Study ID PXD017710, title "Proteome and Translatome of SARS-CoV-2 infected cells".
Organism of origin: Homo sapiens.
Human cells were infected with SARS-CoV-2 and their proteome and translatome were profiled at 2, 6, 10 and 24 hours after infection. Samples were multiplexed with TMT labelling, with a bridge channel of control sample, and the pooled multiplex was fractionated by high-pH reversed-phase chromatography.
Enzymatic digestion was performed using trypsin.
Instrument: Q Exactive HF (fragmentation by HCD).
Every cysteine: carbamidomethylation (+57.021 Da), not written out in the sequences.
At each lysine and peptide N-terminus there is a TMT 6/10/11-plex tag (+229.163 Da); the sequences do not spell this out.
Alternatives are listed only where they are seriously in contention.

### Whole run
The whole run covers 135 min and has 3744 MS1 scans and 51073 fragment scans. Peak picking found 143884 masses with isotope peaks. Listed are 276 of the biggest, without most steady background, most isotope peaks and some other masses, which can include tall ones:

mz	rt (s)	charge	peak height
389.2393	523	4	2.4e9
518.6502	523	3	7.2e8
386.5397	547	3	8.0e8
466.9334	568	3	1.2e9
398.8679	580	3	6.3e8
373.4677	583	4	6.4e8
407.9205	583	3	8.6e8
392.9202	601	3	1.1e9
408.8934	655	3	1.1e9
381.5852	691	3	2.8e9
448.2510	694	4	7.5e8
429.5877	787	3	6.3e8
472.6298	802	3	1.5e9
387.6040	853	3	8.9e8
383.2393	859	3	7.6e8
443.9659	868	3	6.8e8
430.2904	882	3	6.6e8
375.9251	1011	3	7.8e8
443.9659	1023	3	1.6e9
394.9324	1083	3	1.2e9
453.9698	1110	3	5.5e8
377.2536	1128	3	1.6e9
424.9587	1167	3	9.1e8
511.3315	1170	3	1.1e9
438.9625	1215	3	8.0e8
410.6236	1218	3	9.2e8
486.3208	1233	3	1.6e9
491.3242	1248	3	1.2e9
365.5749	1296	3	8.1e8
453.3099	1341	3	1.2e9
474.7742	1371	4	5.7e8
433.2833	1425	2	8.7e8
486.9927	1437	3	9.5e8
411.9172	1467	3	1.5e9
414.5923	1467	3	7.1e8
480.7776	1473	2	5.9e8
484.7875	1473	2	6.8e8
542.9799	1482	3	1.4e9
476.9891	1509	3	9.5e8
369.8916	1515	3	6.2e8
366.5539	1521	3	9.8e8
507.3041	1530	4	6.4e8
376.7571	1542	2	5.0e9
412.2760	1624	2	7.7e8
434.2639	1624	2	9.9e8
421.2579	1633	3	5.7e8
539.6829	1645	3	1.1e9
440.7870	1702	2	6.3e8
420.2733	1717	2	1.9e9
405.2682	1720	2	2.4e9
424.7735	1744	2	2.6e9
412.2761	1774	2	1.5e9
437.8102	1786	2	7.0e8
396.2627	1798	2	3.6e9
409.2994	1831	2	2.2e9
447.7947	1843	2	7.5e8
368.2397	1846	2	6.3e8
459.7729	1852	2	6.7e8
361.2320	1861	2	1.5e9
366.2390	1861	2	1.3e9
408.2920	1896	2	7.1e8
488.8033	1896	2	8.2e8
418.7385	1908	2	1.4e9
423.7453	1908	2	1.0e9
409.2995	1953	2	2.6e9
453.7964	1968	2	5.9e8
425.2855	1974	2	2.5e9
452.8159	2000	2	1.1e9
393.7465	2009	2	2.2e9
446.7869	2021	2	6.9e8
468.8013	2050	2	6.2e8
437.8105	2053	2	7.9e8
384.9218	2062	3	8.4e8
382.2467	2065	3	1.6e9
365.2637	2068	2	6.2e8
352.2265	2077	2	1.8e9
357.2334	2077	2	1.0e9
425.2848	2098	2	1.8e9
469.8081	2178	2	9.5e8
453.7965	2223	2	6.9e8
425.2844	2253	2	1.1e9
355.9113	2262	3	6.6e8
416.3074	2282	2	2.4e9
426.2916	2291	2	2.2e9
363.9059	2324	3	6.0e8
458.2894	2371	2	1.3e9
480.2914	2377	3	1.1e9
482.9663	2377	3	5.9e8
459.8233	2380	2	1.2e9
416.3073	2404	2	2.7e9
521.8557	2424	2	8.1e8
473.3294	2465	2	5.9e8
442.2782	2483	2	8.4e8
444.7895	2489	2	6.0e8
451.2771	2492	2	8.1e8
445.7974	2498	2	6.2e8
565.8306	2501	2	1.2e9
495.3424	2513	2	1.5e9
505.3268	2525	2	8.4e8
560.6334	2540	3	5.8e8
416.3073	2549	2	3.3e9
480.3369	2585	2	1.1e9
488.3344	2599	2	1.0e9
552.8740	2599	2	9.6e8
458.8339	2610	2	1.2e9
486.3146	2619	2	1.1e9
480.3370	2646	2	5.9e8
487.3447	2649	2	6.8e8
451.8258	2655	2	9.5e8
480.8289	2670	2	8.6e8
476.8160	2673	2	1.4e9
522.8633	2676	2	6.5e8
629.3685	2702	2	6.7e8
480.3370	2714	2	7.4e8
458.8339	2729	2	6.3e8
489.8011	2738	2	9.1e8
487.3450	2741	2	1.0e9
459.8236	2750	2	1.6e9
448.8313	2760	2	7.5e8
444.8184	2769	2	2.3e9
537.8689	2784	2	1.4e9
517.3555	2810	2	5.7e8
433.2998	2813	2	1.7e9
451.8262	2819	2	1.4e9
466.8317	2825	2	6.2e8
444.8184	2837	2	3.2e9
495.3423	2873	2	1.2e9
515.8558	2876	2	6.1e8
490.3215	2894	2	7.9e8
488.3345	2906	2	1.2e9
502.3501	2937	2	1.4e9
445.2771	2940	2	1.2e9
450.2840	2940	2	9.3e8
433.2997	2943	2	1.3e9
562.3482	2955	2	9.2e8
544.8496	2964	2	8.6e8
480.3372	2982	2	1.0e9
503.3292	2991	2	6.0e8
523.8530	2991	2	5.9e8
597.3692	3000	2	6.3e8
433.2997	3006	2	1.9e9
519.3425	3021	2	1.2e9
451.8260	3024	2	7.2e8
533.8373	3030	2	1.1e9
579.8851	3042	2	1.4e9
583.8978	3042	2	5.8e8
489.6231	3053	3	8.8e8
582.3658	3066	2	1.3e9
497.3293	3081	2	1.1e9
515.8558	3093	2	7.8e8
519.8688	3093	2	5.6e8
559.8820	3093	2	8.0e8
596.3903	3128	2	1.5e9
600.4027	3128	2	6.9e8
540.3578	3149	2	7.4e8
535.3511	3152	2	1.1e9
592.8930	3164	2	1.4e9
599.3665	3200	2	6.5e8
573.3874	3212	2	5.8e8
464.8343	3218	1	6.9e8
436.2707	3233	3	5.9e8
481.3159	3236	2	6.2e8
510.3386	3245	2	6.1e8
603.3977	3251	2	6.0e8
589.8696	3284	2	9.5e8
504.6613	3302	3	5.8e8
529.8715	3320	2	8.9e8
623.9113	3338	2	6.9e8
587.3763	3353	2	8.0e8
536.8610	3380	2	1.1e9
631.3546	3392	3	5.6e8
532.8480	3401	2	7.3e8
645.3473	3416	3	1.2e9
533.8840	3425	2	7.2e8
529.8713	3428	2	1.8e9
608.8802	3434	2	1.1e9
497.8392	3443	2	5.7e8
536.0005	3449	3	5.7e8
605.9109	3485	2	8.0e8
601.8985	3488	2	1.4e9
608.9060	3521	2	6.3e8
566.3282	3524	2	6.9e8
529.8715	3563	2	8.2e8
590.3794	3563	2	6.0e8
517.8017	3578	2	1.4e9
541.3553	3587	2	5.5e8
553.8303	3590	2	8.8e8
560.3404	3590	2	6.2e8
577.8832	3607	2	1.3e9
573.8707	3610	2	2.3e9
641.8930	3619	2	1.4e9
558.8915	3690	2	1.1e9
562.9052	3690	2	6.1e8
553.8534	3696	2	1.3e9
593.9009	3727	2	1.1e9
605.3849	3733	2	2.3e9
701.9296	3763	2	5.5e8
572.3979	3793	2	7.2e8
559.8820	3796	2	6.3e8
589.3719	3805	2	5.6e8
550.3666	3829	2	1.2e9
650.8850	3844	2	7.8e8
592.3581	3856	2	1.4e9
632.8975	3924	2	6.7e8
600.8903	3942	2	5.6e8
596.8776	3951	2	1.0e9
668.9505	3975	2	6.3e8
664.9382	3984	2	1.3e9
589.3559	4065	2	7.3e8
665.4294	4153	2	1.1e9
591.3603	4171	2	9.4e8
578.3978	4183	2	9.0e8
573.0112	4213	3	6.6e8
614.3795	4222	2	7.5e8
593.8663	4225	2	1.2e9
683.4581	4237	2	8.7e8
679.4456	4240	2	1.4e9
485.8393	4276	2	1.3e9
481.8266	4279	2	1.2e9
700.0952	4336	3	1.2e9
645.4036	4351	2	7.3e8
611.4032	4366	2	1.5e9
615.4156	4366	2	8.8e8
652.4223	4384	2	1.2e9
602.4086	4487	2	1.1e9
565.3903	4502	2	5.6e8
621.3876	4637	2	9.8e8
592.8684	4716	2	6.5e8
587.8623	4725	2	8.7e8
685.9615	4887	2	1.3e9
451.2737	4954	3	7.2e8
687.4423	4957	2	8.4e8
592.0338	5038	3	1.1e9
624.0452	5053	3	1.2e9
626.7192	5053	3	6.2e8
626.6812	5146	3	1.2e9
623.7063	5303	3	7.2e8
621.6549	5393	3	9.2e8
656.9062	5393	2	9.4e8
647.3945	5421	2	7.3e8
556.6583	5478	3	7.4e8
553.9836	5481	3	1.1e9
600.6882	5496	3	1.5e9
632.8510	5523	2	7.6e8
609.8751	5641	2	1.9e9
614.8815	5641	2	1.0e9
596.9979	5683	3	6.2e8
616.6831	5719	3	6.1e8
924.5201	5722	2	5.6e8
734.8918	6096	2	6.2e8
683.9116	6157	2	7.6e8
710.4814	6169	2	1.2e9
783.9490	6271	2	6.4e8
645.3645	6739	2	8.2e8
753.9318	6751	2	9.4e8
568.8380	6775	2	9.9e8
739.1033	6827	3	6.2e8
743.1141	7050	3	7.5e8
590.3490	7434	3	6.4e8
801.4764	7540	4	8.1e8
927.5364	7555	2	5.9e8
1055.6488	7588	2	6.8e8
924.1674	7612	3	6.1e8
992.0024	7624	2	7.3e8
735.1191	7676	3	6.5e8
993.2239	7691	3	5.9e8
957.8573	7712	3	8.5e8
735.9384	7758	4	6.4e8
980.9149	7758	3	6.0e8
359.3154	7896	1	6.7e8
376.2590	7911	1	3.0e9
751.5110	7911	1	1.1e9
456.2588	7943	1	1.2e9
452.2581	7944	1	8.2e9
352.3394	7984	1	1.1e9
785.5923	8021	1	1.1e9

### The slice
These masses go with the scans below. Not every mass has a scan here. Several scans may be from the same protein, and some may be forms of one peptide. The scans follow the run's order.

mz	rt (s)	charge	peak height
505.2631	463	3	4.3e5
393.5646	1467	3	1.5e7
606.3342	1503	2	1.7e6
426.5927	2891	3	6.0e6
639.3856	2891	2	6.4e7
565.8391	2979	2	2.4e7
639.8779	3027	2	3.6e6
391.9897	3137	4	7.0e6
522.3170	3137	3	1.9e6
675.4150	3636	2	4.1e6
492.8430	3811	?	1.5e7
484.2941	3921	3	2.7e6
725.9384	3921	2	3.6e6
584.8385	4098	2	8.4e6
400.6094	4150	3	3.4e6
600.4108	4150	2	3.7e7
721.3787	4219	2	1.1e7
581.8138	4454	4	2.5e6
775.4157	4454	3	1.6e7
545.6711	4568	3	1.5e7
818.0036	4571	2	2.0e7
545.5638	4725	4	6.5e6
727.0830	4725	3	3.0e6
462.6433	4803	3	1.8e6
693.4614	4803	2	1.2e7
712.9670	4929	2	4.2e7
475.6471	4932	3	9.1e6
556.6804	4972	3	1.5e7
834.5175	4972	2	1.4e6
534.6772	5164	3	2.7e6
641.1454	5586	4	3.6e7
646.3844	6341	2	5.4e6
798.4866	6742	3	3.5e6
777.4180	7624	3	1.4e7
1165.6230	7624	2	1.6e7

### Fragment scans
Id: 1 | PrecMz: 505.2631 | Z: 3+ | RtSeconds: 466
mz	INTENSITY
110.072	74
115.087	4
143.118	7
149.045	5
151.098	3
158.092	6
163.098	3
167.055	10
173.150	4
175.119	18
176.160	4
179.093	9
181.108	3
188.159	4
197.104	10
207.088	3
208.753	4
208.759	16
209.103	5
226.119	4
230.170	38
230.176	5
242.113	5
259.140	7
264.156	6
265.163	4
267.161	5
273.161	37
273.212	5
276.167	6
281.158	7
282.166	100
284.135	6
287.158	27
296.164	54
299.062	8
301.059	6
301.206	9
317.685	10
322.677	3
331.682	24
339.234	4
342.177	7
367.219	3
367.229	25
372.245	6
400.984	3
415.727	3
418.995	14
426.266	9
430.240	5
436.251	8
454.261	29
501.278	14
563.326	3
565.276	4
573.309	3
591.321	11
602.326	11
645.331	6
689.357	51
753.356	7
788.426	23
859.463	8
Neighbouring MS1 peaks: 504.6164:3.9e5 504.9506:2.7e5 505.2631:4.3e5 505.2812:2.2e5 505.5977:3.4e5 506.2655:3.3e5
Peak annotations: y1 175.119 | y2 276.167 | y5 565.276 | y7 753.356 | b1 367.229 | b2 454.261 | b3 591.321 | b3++ 296.164 | b4++ 331.682 | y1-NH3 158.092 | y2-NH3 259.140 | y4-CH4SO 430.240 | y5-CH4SO 501.278 | y6-CH4SO 602.326 | y7-CH4SO 689.357 | y8-CH4SO 788.426 | y9-CH4SO 859.463 | b2-H2O 436.251 | b3-H2O 573.309 | b3-H2O++ 287.158 | b4-H2O++ 322.677 | b6-H2O++ 415.727 | a1 339.234 | a2 426.266 | a3 563.326 | Imm-H 110.072 | whole tag 230.170
Rank 1: HSHAVSTAAM(+15.99)TR 99%

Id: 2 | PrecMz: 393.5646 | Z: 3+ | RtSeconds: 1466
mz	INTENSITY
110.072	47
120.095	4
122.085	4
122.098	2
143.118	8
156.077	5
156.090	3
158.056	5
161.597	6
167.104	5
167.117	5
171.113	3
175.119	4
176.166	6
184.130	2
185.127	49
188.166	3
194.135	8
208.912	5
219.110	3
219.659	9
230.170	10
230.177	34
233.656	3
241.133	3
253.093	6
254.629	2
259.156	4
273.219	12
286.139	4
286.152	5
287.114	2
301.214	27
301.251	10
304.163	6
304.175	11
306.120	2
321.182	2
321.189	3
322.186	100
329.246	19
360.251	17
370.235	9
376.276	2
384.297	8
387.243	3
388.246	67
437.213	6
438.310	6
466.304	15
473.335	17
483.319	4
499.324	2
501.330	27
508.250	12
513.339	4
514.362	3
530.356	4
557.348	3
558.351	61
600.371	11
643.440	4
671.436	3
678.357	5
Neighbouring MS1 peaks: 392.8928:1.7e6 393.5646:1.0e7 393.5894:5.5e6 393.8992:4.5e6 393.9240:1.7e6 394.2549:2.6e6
Peak annotations: y1 175.119 | y2 322.186 | y2++ 161.597 | y3 437.213 | y3++ 219.110 | y4 508.250 | y4++ 254.629 | y2-H2O 304.175 | whole tag 230.170
Rank 1: QLSLADFR 90%

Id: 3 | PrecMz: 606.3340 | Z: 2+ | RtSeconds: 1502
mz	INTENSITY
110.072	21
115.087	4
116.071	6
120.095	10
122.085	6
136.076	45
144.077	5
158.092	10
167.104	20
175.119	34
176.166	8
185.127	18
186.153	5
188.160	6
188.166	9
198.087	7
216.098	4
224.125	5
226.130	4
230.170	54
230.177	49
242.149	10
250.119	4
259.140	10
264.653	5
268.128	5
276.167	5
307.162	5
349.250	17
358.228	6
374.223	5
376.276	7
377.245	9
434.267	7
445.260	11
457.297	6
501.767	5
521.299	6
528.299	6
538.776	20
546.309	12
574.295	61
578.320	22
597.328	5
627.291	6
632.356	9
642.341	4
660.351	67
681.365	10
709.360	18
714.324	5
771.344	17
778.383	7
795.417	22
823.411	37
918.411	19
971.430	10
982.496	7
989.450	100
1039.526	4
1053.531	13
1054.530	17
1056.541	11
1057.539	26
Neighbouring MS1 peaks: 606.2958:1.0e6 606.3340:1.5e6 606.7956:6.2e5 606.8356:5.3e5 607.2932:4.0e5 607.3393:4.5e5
Peak annotations: y1 175.119 | y2 276.167 | b2 374.223 | b3 445.260 | b4 546.309 | b5 660.351 | b6 823.411 | y1-NH3 158.092 | y2-NH3 259.140 | b4-H2O 528.299 | b5-H2O 642.341 | a5 632.356 | a6 795.417 | precursor-H2O++ 597.328 | Imm-Y 136.076 | whole tag 230.170
Rank 1: GSATNYITR 99%

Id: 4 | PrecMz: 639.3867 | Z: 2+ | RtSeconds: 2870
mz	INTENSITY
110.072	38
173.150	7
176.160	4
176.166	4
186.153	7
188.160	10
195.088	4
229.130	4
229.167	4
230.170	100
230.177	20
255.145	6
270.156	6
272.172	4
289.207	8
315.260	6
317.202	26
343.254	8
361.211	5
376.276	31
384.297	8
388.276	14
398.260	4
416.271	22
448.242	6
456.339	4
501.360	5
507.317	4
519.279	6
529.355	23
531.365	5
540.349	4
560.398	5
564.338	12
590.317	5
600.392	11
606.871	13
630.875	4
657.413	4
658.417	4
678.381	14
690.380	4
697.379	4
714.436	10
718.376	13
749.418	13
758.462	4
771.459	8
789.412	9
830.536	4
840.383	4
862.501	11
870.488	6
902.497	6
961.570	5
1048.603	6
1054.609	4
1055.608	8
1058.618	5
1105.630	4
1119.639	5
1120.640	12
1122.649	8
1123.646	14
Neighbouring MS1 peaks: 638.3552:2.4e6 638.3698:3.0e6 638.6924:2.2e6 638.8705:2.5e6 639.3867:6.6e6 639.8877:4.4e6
Peak annotations: y1 376.276 | y2 507.317 | y3 564.338 | y4 678.381 | y5 749.418 | y6 862.501 | y7 961.570 | b1 317.202 | b2 416.271 | b3 529.355 | b4 600.392 | b5 714.436 | b6 771.459 | b7 902.497 | b2-H2O 398.260 | a1 289.207 | a2 388.276 | a3 501.360 | precursor-NH3++ 630.875 | whole tag 230.170
Rank 1: SVLANGMK 99%

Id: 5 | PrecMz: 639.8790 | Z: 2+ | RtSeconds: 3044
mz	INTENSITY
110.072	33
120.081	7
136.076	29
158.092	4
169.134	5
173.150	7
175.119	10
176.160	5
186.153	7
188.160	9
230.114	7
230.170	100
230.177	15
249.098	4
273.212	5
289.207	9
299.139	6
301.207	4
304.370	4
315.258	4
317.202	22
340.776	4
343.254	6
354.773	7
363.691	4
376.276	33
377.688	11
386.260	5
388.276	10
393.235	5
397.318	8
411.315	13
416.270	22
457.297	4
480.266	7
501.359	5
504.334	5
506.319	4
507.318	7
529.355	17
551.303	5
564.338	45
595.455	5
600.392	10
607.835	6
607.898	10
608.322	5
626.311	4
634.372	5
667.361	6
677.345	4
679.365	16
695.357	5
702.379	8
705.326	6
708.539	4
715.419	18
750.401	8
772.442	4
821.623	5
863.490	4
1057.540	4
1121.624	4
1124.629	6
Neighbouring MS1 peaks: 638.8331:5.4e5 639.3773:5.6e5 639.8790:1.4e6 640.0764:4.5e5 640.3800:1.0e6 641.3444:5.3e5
Compared with scan 4, the neutral mass is about 0.98 Da heavier. Shared peaks include that scan's b1, b2, b3, b4, y1, y2 and y3. Shifted by that mass: scan 4's b5 to 715.419, b6 to 772.442, y4 to 679.365, y5 to 750.401, y6 to 863.490.
Peak annotations: y1 376.276 | y2 507.318 | y3 564.338 | y4 679.365 | y5 750.401 | y6 863.490 | b1 317.202 | b2 416.270 | b3 529.355 | b4 600.392 | b5 715.419 | b6 772.442 | a1 289.207 | a2 388.276 | a3 501.359 | whole tag 230.170
Rank 1: SVLAN(+0.98)GMK 99%

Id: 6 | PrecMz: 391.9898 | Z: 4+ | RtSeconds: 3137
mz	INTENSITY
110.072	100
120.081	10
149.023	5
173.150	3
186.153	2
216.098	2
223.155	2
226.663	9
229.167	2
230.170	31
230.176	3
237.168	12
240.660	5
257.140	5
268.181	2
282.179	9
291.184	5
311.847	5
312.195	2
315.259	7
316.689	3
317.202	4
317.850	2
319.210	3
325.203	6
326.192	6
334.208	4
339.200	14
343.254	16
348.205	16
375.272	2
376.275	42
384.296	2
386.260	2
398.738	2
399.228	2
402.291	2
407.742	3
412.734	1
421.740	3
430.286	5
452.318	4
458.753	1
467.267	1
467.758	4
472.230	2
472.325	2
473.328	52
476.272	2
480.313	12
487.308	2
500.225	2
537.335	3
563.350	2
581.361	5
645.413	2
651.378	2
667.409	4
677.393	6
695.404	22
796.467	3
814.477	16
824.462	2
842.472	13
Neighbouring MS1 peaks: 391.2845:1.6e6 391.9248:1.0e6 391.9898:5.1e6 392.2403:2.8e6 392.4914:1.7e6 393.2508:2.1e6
Peak annotations: y1 376.275 | y2 473.328 | y2++ 237.168 | b1 343.254 | b2 480.313 | b2++ 240.660 | b3 581.361 | b3++ 291.184 | b4 695.404 | b4++ 348.205 | b5 842.472 | b5++ 421.740 | b3-H2O 563.350 | b3-H2O++ 282.179 | b4-H2O 677.393 | b4-H2O++ 339.200 | b5-H2O 824.462 | b5-H2O++ 412.734 | a1 315.259 | a2 452.318 | a4 667.409 | a5 814.477 | internal TN 216.098 | internal HTNF 500.225 | Imm-H 110.072 | Imm-F 120.081 | whole tag 230.170
Rank 1: LHTNFHIPK 99%

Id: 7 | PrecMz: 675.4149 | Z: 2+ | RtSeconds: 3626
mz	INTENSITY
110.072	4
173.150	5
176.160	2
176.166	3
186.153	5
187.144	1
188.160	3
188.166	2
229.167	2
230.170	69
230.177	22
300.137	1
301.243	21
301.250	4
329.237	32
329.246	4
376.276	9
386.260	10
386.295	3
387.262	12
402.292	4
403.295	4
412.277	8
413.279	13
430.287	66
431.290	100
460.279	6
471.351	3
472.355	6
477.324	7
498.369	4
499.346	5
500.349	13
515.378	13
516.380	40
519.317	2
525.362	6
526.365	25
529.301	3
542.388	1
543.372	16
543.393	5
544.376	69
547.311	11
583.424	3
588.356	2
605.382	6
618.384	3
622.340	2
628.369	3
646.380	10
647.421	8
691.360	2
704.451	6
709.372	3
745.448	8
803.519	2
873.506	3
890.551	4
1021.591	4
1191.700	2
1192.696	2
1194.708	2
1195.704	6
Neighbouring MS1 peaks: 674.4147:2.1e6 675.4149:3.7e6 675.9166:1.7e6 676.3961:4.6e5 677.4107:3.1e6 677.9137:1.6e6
Peak annotations: y1 376.276 | y2 477.324 | y3 605.382 | y4 704.451 | y5 803.519 | y6 890.551 | y7 1021.591 | b1 329.237 | b2 460.279 | b3 547.311 | b4 646.380 | b5 745.448 | b6 873.506 | y3-NH3 588.356 | b3-H2O 529.301 | b4-H2O 628.369 | a1 301.243 | a3 519.317 | a4 618.384 | whole tag 230.170
Rank 1: VMSVVQTK 99%

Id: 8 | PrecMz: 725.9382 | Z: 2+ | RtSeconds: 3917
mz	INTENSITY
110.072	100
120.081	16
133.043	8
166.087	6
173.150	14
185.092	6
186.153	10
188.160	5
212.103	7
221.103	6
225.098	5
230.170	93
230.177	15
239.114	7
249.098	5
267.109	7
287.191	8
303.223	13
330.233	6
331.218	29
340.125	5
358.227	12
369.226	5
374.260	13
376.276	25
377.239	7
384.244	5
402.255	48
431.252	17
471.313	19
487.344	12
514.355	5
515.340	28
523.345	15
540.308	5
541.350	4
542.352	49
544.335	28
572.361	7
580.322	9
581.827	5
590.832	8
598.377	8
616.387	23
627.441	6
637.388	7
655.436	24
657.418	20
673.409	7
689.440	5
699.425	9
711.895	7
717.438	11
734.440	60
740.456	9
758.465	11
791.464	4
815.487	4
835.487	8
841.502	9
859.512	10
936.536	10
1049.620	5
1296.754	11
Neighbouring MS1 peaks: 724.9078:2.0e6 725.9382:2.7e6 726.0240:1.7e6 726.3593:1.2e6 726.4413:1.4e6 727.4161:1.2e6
Peak annotations: y1 376.276 | y2 523.345 | y3 637.388 | y4 734.440 | y5 835.487 | y6 936.536 | y7 1049.620 | b1 331.218 | b2 402.255 | b3 515.340 | b4 616.387 | b5 717.438 | b2-H2O 384.244 | b4-H2O 598.377 | b5-H2O 699.425 | a1 303.223 | a2 374.260 | a3 487.344 | a5 689.440 | Imm-F 120.081 | whole tag 230.170
Rank 1: TAITTPNFK 99%

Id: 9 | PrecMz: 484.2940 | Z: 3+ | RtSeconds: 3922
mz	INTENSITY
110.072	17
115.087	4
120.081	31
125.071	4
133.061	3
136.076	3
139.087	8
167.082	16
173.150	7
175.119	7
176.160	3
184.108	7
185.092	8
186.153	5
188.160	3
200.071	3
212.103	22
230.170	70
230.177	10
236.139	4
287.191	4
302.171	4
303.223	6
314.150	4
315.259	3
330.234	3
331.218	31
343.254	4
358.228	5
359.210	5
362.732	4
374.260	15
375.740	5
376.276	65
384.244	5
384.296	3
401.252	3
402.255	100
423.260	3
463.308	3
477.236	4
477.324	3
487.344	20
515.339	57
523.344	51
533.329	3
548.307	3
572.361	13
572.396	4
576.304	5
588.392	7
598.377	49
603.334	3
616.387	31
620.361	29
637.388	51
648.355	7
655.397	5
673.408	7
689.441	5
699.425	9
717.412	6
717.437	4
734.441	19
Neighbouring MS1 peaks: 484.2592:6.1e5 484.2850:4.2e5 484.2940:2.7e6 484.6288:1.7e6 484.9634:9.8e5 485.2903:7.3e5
Same neutral mass as scan 8, at another charge and at about the same time. Recurring here: that scan's b2, b3, b4, b5, y1, y2, y3 and y4.
Peak annotations: y1 376.276 | y2 523.344 | y3 637.388 | y4 734.441 | b1 331.218 | b2 402.255 | b3 515.339 | b4 616.387 | b5 717.437 | y3-NH3 620.361 | y4-NH3 717.412 | y4-NH3++ 359.210 | b2-H2O 384.244 | b4-H2O 598.377 | b5-H2O 699.425 | a1 303.223 | a2 374.260 | a3 487.344 | a4 588.392 | a5 689.441 | internal PN-CO 184.108 | internal PN 212.103 | Imm-F 120.081 | whole tag 230.170
Rank 1: TAITTPNFK 99%

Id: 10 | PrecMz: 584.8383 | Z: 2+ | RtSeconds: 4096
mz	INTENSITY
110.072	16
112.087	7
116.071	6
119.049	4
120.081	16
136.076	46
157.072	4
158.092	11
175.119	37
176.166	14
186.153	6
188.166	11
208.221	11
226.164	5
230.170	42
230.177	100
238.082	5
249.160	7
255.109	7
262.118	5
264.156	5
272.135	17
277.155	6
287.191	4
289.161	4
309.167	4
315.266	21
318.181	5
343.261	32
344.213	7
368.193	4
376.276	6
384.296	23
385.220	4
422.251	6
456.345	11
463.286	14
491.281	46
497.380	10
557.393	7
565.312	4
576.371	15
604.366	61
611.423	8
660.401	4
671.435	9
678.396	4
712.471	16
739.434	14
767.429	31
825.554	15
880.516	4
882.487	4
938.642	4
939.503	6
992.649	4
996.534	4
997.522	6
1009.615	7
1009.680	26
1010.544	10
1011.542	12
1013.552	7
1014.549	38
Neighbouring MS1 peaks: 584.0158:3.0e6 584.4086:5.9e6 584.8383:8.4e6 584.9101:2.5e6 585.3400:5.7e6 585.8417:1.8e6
Peak annotations: y1 175.119 | y2 289.161 | y4 565.312 | y5 678.396 | y7 882.487 | b1 287.191 | b2 344.213 | b3 491.281 | b4 604.366 | b5 767.429 | b6 880.516 | y1-NH3 158.092 | y2-NH3 272.135 | y3-NH3 385.220 | a3 463.286 | a4 576.371 | a5 739.434 | internal GFL 318.181 | Imm-R-NH3 112.087 | Imm-F 120.081 | Imm-Y 136.076 | whole tag 230.170
Rank 1: GGFLYLNR 99%

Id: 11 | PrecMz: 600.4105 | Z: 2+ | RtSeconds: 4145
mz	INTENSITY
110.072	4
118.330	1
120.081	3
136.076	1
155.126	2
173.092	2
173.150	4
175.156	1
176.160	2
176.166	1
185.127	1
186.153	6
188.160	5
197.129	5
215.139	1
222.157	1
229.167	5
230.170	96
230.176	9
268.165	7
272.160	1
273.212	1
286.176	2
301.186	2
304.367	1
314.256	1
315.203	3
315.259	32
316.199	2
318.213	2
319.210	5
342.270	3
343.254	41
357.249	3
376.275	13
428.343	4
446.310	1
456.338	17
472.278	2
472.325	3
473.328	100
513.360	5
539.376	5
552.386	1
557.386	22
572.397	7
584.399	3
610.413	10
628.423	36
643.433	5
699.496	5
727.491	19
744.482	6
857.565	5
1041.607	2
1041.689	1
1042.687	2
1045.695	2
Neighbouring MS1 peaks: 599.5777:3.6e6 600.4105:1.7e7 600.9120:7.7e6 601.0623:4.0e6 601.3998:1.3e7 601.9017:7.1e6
Peak annotations: y1 376.275 | y2 473.328 | y3 572.397 | y4 643.433 | y5 744.482 | y6 857.565 | b1 343.254 | b2 456.338 | b3 557.386 | b4 628.423 | b5 727.491 | b3-H2O 539.376 | b4-H2O 610.413 | a1 315.259 | a2 428.343 | a5 699.496 | internal TA 173.092 | internal VP 197.129 | internal IT 215.139 | internal AVP 268.165 | internal TAV 272.160 | internal ITA 286.176 | whole tag 230.170
Rank 1: IITAVPK 99%

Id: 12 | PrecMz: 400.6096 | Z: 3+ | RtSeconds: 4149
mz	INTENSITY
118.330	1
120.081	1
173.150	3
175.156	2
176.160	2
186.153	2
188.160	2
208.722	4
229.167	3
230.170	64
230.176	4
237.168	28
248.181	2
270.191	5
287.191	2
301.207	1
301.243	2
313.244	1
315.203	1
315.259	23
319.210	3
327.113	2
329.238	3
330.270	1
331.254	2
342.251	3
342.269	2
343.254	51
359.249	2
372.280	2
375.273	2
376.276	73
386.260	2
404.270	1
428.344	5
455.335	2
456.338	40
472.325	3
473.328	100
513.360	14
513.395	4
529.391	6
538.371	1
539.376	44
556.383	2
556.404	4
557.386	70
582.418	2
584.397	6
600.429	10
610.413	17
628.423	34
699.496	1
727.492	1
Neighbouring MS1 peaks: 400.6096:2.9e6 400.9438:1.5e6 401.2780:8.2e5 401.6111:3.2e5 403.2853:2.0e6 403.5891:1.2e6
The same neutral mass as scan 11, at another charge and at about the same time. Recurring here: scan 11's b1, b2, b3, b4, b5, y1 and y2.
Peak annotations: y1 376.276 | y2 473.328 | y2++ 237.168 | b1 343.254 | b2 456.338 | b3 557.386 | b4 628.423 | b5 727.492 | y1-NH3 359.249 | b3-H2O 539.376 | b4-H2O 610.413 | a1 315.259 | a2 428.344 | a3 529.391 | a4 600.429 | a5 699.496 | whole tag 230.170
Rank 1: IITAVPK 98%

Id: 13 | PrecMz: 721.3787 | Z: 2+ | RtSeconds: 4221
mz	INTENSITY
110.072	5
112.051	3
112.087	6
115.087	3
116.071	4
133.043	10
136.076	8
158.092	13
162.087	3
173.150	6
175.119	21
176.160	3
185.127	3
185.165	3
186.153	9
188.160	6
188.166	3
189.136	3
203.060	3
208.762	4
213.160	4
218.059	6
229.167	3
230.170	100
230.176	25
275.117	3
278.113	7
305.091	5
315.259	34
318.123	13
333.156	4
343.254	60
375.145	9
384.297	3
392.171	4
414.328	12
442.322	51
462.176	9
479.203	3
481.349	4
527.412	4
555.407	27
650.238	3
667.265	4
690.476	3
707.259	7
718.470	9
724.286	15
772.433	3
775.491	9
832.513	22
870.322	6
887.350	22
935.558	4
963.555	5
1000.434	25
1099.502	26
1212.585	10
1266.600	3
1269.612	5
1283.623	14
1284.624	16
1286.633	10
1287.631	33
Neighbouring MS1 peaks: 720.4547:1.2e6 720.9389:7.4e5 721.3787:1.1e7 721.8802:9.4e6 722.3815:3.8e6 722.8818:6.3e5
Peak annotations: y1 175.119 | y3 392.171 | y4 479.203 | y6 667.265 | y7 724.286 | y8 887.350 | y9 1000.434 | y10 1099.502 | b1 343.254 | b2 442.322 | b3 555.407 | b4 718.470 | b5 775.491 | b6 832.513 | b7 963.555 | y1-NH3 158.092 | y2-NH3 318.123 | y3-NH3 375.145 | y4-NH3 462.176 | y6-NH3 650.238 | y7-NH3 707.259 | y8-NH3 870.322 | a1 315.259 | a2 414.328 | a3 527.412 | a4 690.476 | a7 935.558 | internal VI-CO 185.165 | internal VI 213.160 | internal GC 218.059 | internal YGG 278.113 | internal SGC 305.091 | Imm-R-NH3 112.087 | Imm-C(cam) 133.043 | Imm-Y 136.076 | whole tag 230.170
Rank 1: LVIYGGMSGCR 99%

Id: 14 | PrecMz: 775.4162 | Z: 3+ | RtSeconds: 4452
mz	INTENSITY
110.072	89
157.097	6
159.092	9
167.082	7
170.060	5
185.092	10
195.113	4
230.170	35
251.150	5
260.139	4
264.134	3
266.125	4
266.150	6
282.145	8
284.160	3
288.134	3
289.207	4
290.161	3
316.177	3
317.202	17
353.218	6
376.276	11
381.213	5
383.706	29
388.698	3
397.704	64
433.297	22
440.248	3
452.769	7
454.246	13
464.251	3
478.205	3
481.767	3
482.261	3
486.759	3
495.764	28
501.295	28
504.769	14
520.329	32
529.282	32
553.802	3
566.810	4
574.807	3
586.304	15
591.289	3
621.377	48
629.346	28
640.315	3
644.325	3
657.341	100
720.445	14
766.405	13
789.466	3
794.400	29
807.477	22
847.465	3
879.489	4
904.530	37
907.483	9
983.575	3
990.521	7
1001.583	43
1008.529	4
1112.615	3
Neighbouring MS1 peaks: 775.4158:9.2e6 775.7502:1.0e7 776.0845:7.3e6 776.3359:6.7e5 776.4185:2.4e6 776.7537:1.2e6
Peak annotations: y1 376.276 | y2 433.297 | y3 520.329 | y4 621.377 | y5 720.445 | y6 807.477 | y7 904.530 | y7++ 452.769 | y8 1001.583 | y8++ 501.295 | b1 317.202 | b3 529.282 | b4 586.304 | b5 657.341 | b6 794.400 | b6++ 397.704 | b7 907.483 | b7++ 454.246 | b8 1008.529 | b8++ 504.769 | y6-H2O 789.466 | y8-H2O 983.575 | y9-H2O 1112.615 | b6-H2O++ 388.698 | b8-H2O 990.521 | b8-H2O++ 495.764 | a1 289.207 | a5 629.346 | a6 766.405 | a7 879.489 | internal PS-CO 157.097 | internal PS-H2O 167.082 | internal PS 185.092 | internal PP 195.113 | internal HL 251.150 | internal TW-CO 260.139 | internal PPS-H2O 264.134 | internal GAH 266.125 | internal PSV-H2O 266.150 | internal PPS 282.145 | internal PSV 284.160 | internal TW 288.134 | internal PPSV 381.213 | internal PDGAH 478.205 | internal PPSVT 482.261 | internal PDGAHL 591.289 | Imm-H 110.072 | Imm-W 159.092 | whole tag 230.170
Rank 1: SPDGAHLTWEPPSVTSGK 99%

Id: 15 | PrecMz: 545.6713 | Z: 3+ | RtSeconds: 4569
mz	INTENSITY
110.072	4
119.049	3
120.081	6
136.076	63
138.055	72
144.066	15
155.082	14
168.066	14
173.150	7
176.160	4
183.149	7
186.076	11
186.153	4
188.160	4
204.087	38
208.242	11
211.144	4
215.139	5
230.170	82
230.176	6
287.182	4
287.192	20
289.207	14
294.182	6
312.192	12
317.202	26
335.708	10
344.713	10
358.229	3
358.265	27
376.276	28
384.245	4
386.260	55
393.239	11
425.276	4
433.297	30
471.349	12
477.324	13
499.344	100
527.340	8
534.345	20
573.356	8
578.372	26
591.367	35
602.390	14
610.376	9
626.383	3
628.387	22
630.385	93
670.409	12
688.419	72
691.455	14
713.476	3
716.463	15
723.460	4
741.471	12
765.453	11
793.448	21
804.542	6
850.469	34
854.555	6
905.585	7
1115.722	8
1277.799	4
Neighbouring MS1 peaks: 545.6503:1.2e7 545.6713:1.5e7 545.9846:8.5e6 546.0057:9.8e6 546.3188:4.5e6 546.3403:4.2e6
Peak annotations: y1 376.276 | y2 477.324 | y3 578.372 | y4 691.455 | y5 804.542 | y6 905.585 | y8 1115.722 | b1 317.202 | b3 527.340 | b4 628.387 | b5 741.471 | b6 854.555 | y1-H2O 358.265 | b4-H2O 610.376 | b5-H2O 723.460 | a1 289.207 | a2 386.260 | a3 499.344 | a5 713.476 | ox HexNAc fragment 138.055 | ox HexNAc fragment 144.066 | ox HexNAc-2H2O 168.066 | ox HexNAc-H2O 186.076 | ox HexNAc 204.087 | Y0++ 716.463 | internal PI-CO 183.149 | internal PI 211.144 | internal IT 215.139 | internal PIT-H2O 294.182 | internal PIT 312.192 | internal PITI 425.276 | whole tag 230.170
Rank 1: SPITIITTK + O-linked sugar of composition HexNAc1 (+203.079 Da) (site open) 90%

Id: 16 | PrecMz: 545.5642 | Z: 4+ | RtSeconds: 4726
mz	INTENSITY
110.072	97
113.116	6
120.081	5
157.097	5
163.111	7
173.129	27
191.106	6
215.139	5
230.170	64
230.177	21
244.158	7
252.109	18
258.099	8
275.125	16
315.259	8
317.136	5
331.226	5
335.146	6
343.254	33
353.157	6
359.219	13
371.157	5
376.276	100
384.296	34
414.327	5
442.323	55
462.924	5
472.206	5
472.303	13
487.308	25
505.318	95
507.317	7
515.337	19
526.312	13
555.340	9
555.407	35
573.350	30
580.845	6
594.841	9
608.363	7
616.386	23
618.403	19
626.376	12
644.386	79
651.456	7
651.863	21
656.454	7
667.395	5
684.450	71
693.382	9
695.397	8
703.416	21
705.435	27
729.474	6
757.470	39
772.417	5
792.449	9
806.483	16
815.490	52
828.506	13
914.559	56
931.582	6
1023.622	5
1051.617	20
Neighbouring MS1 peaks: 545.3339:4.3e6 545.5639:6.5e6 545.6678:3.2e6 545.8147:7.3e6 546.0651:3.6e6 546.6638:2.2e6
Peak annotations: y1 376.276 | y2 505.318 | y3 618.403 | y4 705.435 | b1 343.254 | b2 442.323 | b3 555.407 | b4 684.450 | b5 815.490 | b6 914.559 | b7 1051.617 | b7++ 526.312 | b8++ 594.841 | b9++ 651.863 | y2-H2O 487.308 | y2-H2O++ 244.158 | b10-H2O++ 693.382 | b12-H2O++ 772.417 | a1 315.259 | a2 414.327 | a4 656.454 | a7 1023.622 | internal HN 252.109 | internal HH 275.125 | internal HNT-H2O 335.146 | internal HNT 353.157 | Imm-H 110.072 | whole tag 230.170
Rank 1: LVLEMVHHNTASLEK 99%

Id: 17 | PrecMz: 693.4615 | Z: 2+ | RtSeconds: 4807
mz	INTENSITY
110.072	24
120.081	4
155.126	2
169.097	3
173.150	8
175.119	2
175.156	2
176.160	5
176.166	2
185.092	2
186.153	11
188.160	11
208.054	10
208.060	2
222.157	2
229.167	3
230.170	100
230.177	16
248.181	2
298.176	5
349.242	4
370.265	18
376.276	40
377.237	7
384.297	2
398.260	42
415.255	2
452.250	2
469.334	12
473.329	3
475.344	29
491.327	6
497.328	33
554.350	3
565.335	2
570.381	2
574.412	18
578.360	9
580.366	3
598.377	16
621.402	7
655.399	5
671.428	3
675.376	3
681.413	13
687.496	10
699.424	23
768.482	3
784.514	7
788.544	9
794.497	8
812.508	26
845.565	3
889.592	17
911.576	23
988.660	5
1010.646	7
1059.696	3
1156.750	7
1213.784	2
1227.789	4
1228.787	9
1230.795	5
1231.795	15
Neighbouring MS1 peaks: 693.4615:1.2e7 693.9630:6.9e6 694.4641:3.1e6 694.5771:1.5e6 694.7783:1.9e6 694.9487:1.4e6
Peak annotations: y1 376.276 | y2 475.344 | y3 574.412 | y4 687.496 | y5 788.544 | y6 889.592 | y7 988.660 | y8 1059.696 | b2 398.260 | b3 497.328 | b4 598.377 | b5 699.424 | b6 812.508 | b7 911.576 | b8 1010.646 | b4-H2O 580.366 | b5-H2O 681.413 | b6-H2O 794.497 | a2 370.265 | a3 469.334 | a4 570.381 | a5 671.428 | a6 784.514 | internal VTTL 415.255 | whole tag 230.170
Rank 1: PAVTTLVVK 99%

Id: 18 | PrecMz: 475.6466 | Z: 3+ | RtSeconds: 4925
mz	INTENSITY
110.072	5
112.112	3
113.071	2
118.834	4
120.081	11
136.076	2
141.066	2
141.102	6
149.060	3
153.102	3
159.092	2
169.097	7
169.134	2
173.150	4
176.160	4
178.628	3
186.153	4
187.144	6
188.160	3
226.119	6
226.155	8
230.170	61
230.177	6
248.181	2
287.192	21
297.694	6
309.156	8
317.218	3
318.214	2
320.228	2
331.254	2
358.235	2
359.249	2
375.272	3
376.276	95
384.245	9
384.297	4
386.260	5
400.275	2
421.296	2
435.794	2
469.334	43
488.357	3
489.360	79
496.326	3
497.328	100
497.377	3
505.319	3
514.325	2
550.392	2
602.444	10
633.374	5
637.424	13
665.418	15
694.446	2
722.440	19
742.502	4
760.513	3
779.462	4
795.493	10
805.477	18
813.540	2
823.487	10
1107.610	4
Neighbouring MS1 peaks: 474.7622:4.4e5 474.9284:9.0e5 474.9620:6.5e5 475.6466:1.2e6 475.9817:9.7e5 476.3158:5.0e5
Peak annotations: y1 376.276 | y2 489.360 | y3 602.444 | y5 760.513 | b1 287.192 | b2 384.245 | b3 497.328 | b5 665.418 | b6 722.440 | b7 823.487 | y1-NH3 359.249 | y5-H2O 742.502 | y6-H2O 813.540 | b7-H2O 805.477 | a3 469.334 | a5 637.424 | a6 694.446 | a7 795.493 | internal PA-CO 141.102 | internal PA 169.097 | internal PAG 226.119 | whole tag 230.170
Rank 1: GPLPAGTILK 99%

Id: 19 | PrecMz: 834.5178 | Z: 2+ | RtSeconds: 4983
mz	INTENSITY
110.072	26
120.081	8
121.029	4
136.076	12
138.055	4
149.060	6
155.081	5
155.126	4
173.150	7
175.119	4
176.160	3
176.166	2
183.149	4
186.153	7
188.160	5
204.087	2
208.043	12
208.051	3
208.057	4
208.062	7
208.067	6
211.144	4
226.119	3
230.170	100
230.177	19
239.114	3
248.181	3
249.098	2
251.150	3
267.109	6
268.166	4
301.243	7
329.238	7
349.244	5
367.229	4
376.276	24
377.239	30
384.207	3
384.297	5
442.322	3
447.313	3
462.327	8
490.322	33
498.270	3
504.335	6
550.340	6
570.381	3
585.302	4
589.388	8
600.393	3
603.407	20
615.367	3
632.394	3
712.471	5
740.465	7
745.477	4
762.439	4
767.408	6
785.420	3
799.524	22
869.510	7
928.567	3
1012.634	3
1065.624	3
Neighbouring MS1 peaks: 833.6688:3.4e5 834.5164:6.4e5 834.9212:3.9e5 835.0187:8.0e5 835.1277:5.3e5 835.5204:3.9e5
Peak annotations: y1 376.276 | y3 589.388 | y5 799.524 | y6 928.567 | y7 1065.624 | b1 377.239 | b2 490.322 | b3 603.407 | b4 740.465 | b5 869.510 | a1 349.244 | a2 462.327 | a4 712.471 | Imm-H 110.072 | Imm-F 120.081 | whole tag 230.170
Rank 1: FLLHEPIVNK 99%

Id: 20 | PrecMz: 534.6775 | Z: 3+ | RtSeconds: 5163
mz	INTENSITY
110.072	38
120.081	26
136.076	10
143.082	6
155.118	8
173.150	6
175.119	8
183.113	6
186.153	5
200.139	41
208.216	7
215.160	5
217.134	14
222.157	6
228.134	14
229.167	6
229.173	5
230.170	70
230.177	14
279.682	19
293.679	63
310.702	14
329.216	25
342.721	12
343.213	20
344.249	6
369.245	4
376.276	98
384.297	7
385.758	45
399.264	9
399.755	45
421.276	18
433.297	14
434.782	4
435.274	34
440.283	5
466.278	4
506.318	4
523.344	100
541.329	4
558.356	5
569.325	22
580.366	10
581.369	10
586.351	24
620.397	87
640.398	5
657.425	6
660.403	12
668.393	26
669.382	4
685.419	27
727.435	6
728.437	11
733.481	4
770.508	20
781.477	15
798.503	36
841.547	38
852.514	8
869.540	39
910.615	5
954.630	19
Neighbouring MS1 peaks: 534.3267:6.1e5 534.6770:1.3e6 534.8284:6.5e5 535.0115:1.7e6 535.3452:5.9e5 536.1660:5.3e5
Peak annotations: y1 376.276 | y2 523.344 | y3 620.397 | y3++ 310.702 | y4 733.481 | b3 586.351 | b3++ 293.679 | b4 685.419 | b4++ 343.213 | b5 798.503 | b5++ 399.755 | b6 869.540 | b6++ 435.274 | y2-NH3 506.318 | b2-NH3 440.283 | b3-NH3 569.325 | b4-NH3 668.393 | b5-NH3 781.477 | b6-NH3 852.514 | a3 558.356 | a4 657.425 | a5 770.508 | a6 841.547 | Imm-F 120.081 | whole tag 230.170
Rank 1: RAEVLALPFK 99%

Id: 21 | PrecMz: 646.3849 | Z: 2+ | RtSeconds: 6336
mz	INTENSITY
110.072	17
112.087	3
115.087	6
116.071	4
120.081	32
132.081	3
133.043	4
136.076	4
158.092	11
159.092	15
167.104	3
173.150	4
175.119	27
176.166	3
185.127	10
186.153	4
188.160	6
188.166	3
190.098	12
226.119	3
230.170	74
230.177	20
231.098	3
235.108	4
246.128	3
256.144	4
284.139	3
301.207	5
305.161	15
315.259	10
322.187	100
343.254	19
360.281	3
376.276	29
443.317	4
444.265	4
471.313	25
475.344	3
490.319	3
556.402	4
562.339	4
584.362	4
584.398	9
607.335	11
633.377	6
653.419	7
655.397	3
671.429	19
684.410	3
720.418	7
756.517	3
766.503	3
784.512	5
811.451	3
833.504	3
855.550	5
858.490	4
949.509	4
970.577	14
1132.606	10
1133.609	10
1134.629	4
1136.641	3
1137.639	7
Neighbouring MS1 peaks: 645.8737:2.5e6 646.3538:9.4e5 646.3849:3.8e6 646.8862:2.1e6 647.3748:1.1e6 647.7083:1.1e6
Peak annotations: y1 175.119 | y2 322.187 | y8 949.509 | b1 343.254 | b2 471.313 | b3 584.398 | b4 671.429 | b5 784.512 | b6 855.550 | b7 970.577 | y1-NH3 158.092 | y2-NH3 305.161 | b4-H2O 653.419 | b5-H2O 766.503 | a1 315.259 | a2 443.317 | a3 556.402 | a5 756.517 | internal LA 185.127 | Imm-R-NH3 112.087 | Imm-F 120.081 | whole tag 230.170
Rank 1: LQLSLADFR 99%

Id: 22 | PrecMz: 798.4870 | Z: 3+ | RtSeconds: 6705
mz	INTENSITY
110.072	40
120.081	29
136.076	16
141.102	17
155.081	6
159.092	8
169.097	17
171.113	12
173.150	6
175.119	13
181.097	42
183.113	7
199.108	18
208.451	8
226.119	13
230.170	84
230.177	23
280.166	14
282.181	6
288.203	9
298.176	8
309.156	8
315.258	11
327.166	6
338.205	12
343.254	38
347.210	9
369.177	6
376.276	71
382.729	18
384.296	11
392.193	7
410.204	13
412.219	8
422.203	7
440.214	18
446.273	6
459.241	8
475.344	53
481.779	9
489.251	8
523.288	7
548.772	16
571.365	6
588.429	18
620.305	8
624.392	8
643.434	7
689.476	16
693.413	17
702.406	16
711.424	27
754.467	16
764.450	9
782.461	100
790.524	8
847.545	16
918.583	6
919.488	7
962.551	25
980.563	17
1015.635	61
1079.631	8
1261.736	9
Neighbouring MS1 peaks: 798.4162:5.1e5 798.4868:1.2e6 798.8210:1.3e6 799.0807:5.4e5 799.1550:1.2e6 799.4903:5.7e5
Peak annotations: y1 376.276 | y2 475.344 | y3 588.429 | y4 689.476 | y5 790.524 | y6 847.545 | y7 918.583 | y8 1015.635 | b1 343.254 | b4 624.392 | b5 711.424 | b6 782.461 | b8 980.563 | b9 1079.631 | b5-H2O 693.413 | b6-H2O 764.450 | b8-H2O 962.551 | b11-H2O 1261.736 | a1 315.258 | a6 754.467 | internal AP-CO 141.102 | internal AP 169.097 | internal PT-CO 171.113 | internal PT-H2O 181.097 | internal PT 199.108 | internal PAG 226.119 | internal PTV-H2O 280.166 | internal PTV 298.176 | internal PAGT 327.166 | internal PPSS 369.177 | internal PPSSA 440.214 | whole tag 230.170
Rank 1: IPPSSAPTVLSVPAGTTIVK 99%

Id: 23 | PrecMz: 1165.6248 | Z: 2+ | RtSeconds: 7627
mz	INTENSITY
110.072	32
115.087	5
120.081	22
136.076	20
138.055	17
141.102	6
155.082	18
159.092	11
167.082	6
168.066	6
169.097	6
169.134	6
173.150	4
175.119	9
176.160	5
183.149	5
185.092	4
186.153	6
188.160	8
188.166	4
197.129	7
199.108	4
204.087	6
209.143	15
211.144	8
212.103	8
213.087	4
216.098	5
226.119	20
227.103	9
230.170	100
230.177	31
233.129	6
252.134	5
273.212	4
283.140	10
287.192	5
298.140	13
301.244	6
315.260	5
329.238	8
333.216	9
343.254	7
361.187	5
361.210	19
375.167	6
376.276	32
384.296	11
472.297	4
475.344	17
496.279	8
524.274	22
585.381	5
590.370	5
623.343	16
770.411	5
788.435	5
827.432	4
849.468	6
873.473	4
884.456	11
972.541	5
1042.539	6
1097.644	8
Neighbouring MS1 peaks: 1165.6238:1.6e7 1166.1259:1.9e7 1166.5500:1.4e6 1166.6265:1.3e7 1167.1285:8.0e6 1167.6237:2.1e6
Peak annotations: y1 376.276 | y2 475.344 | y3 590.370 | b1 361.210 | b2 524.274 | b3 623.343 | b4 770.411 | b5 827.432 | b6 884.456 | y5-CH4SO 788.435 | y8-CH4SO 1097.644 | a1 333.216 | a2 496.279 | internal VFGG 361.187 | Imm-F 120.081 | Imm-Y 136.076 | Imm-W 159.092 | whole tag 230.170
Rank 1: MYVFGGWVPLVM(+15.99)DDVK 99%

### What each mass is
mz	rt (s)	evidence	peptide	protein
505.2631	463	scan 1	HSHAVSTAAM(+15.99)TR	HCFC1
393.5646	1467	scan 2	QLSLADFR	PES1
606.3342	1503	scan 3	GSATNYITR	PES1
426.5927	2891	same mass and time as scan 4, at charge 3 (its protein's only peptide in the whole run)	SVLANGMK	RARS2 (rests on one peptide)
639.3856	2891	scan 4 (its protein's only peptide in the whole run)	SVLANGMK	RARS2 (rests on one peptide)
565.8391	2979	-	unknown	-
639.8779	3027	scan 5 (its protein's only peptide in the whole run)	SVLAN(+0.98)GMK	RARS2 (rests on one peptide)
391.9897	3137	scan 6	LHTNFHIPK	BAZ1B
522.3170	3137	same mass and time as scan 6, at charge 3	LHTNFHIPK	BAZ1B
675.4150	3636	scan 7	VMSVVQTK	HCFC1
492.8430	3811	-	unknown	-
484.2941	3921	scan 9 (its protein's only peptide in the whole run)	TAITTPNFK	NUSAP1 (rests on one peptide)
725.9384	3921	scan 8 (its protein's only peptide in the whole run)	TAITTPNFK	NUSAP1 (rests on one peptide)
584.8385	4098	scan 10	GGFLYLNR	BAZ1B
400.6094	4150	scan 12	IITAVPK	HCFC1
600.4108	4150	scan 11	IITAVPK	HCFC1
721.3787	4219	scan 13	LVIYGGMSGCR	HCFC1
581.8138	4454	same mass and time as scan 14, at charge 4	SPDGAHLTWEPPSVTSGK	HCFC1
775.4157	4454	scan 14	SPDGAHLTWEPPSVTSGK	HCFC1
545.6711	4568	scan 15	SPITIITTK with O-linked sugar of composition HexNAc1 (+203.079 Da) (unlocalised)	HCFC1
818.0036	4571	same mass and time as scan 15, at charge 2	SPITIITTK with O-linked sugar of composition HexNAc1 (+203.079 Da) (unlocalised)	HCFC1
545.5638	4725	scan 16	LVLEMVHHNTASLEK	BAZ1B
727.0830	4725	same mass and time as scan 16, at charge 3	LVLEMVHHNTASLEK	BAZ1B
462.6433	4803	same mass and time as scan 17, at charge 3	PAVTTLVVK	HCFC1
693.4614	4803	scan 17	PAVTTLVVK	HCFC1
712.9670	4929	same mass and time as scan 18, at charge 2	GPLPAGTILK	HCFC1
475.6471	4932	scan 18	GPLPAGTILK	HCFC1
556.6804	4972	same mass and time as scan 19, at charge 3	FLLHEPIVNK	PES1
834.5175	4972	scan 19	FLLHEPIVNK	PES1
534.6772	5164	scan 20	RAEVLALPFK	INTS9
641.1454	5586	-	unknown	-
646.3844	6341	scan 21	LQLSLADFR	PES1
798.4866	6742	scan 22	IPPSSAPTVLSVPAGTTIVK	HCFC1
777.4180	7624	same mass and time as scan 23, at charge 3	MYVFGGWVPLVM(+15.99)DDVK	HCFC1
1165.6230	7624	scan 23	MYVFGGWVPLVM(+15.99)DDVK	HCFC1

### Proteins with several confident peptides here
- Scans 1, 7, 11, 12, 13, 14, 15, 17, 18, 22 and 23: 10 peptides of Host cell factor 1 (HCFC1, P51610). These scans cover residues 218-228, 267-282, 559-578, 683-690, 714-723, 794-802, 814-820, 867-875, 1233-1244 and 1902-1919 of its 2035 residues.
- Scans 2, 3, 19 and 21: 4 peptides of Pescadillo homolog (PES1, O00541). These scans cover residues 12-20, 27-35 and 72-81 of its 588 residues.
- Scans 6, 10 and 16: 3 peptides of Tyrosine-protein kinase BAZ1B (BAZ1B, Q9UIG0). These scans cover residues 87-101, 378-386 and 646-653 of its 1483 residues.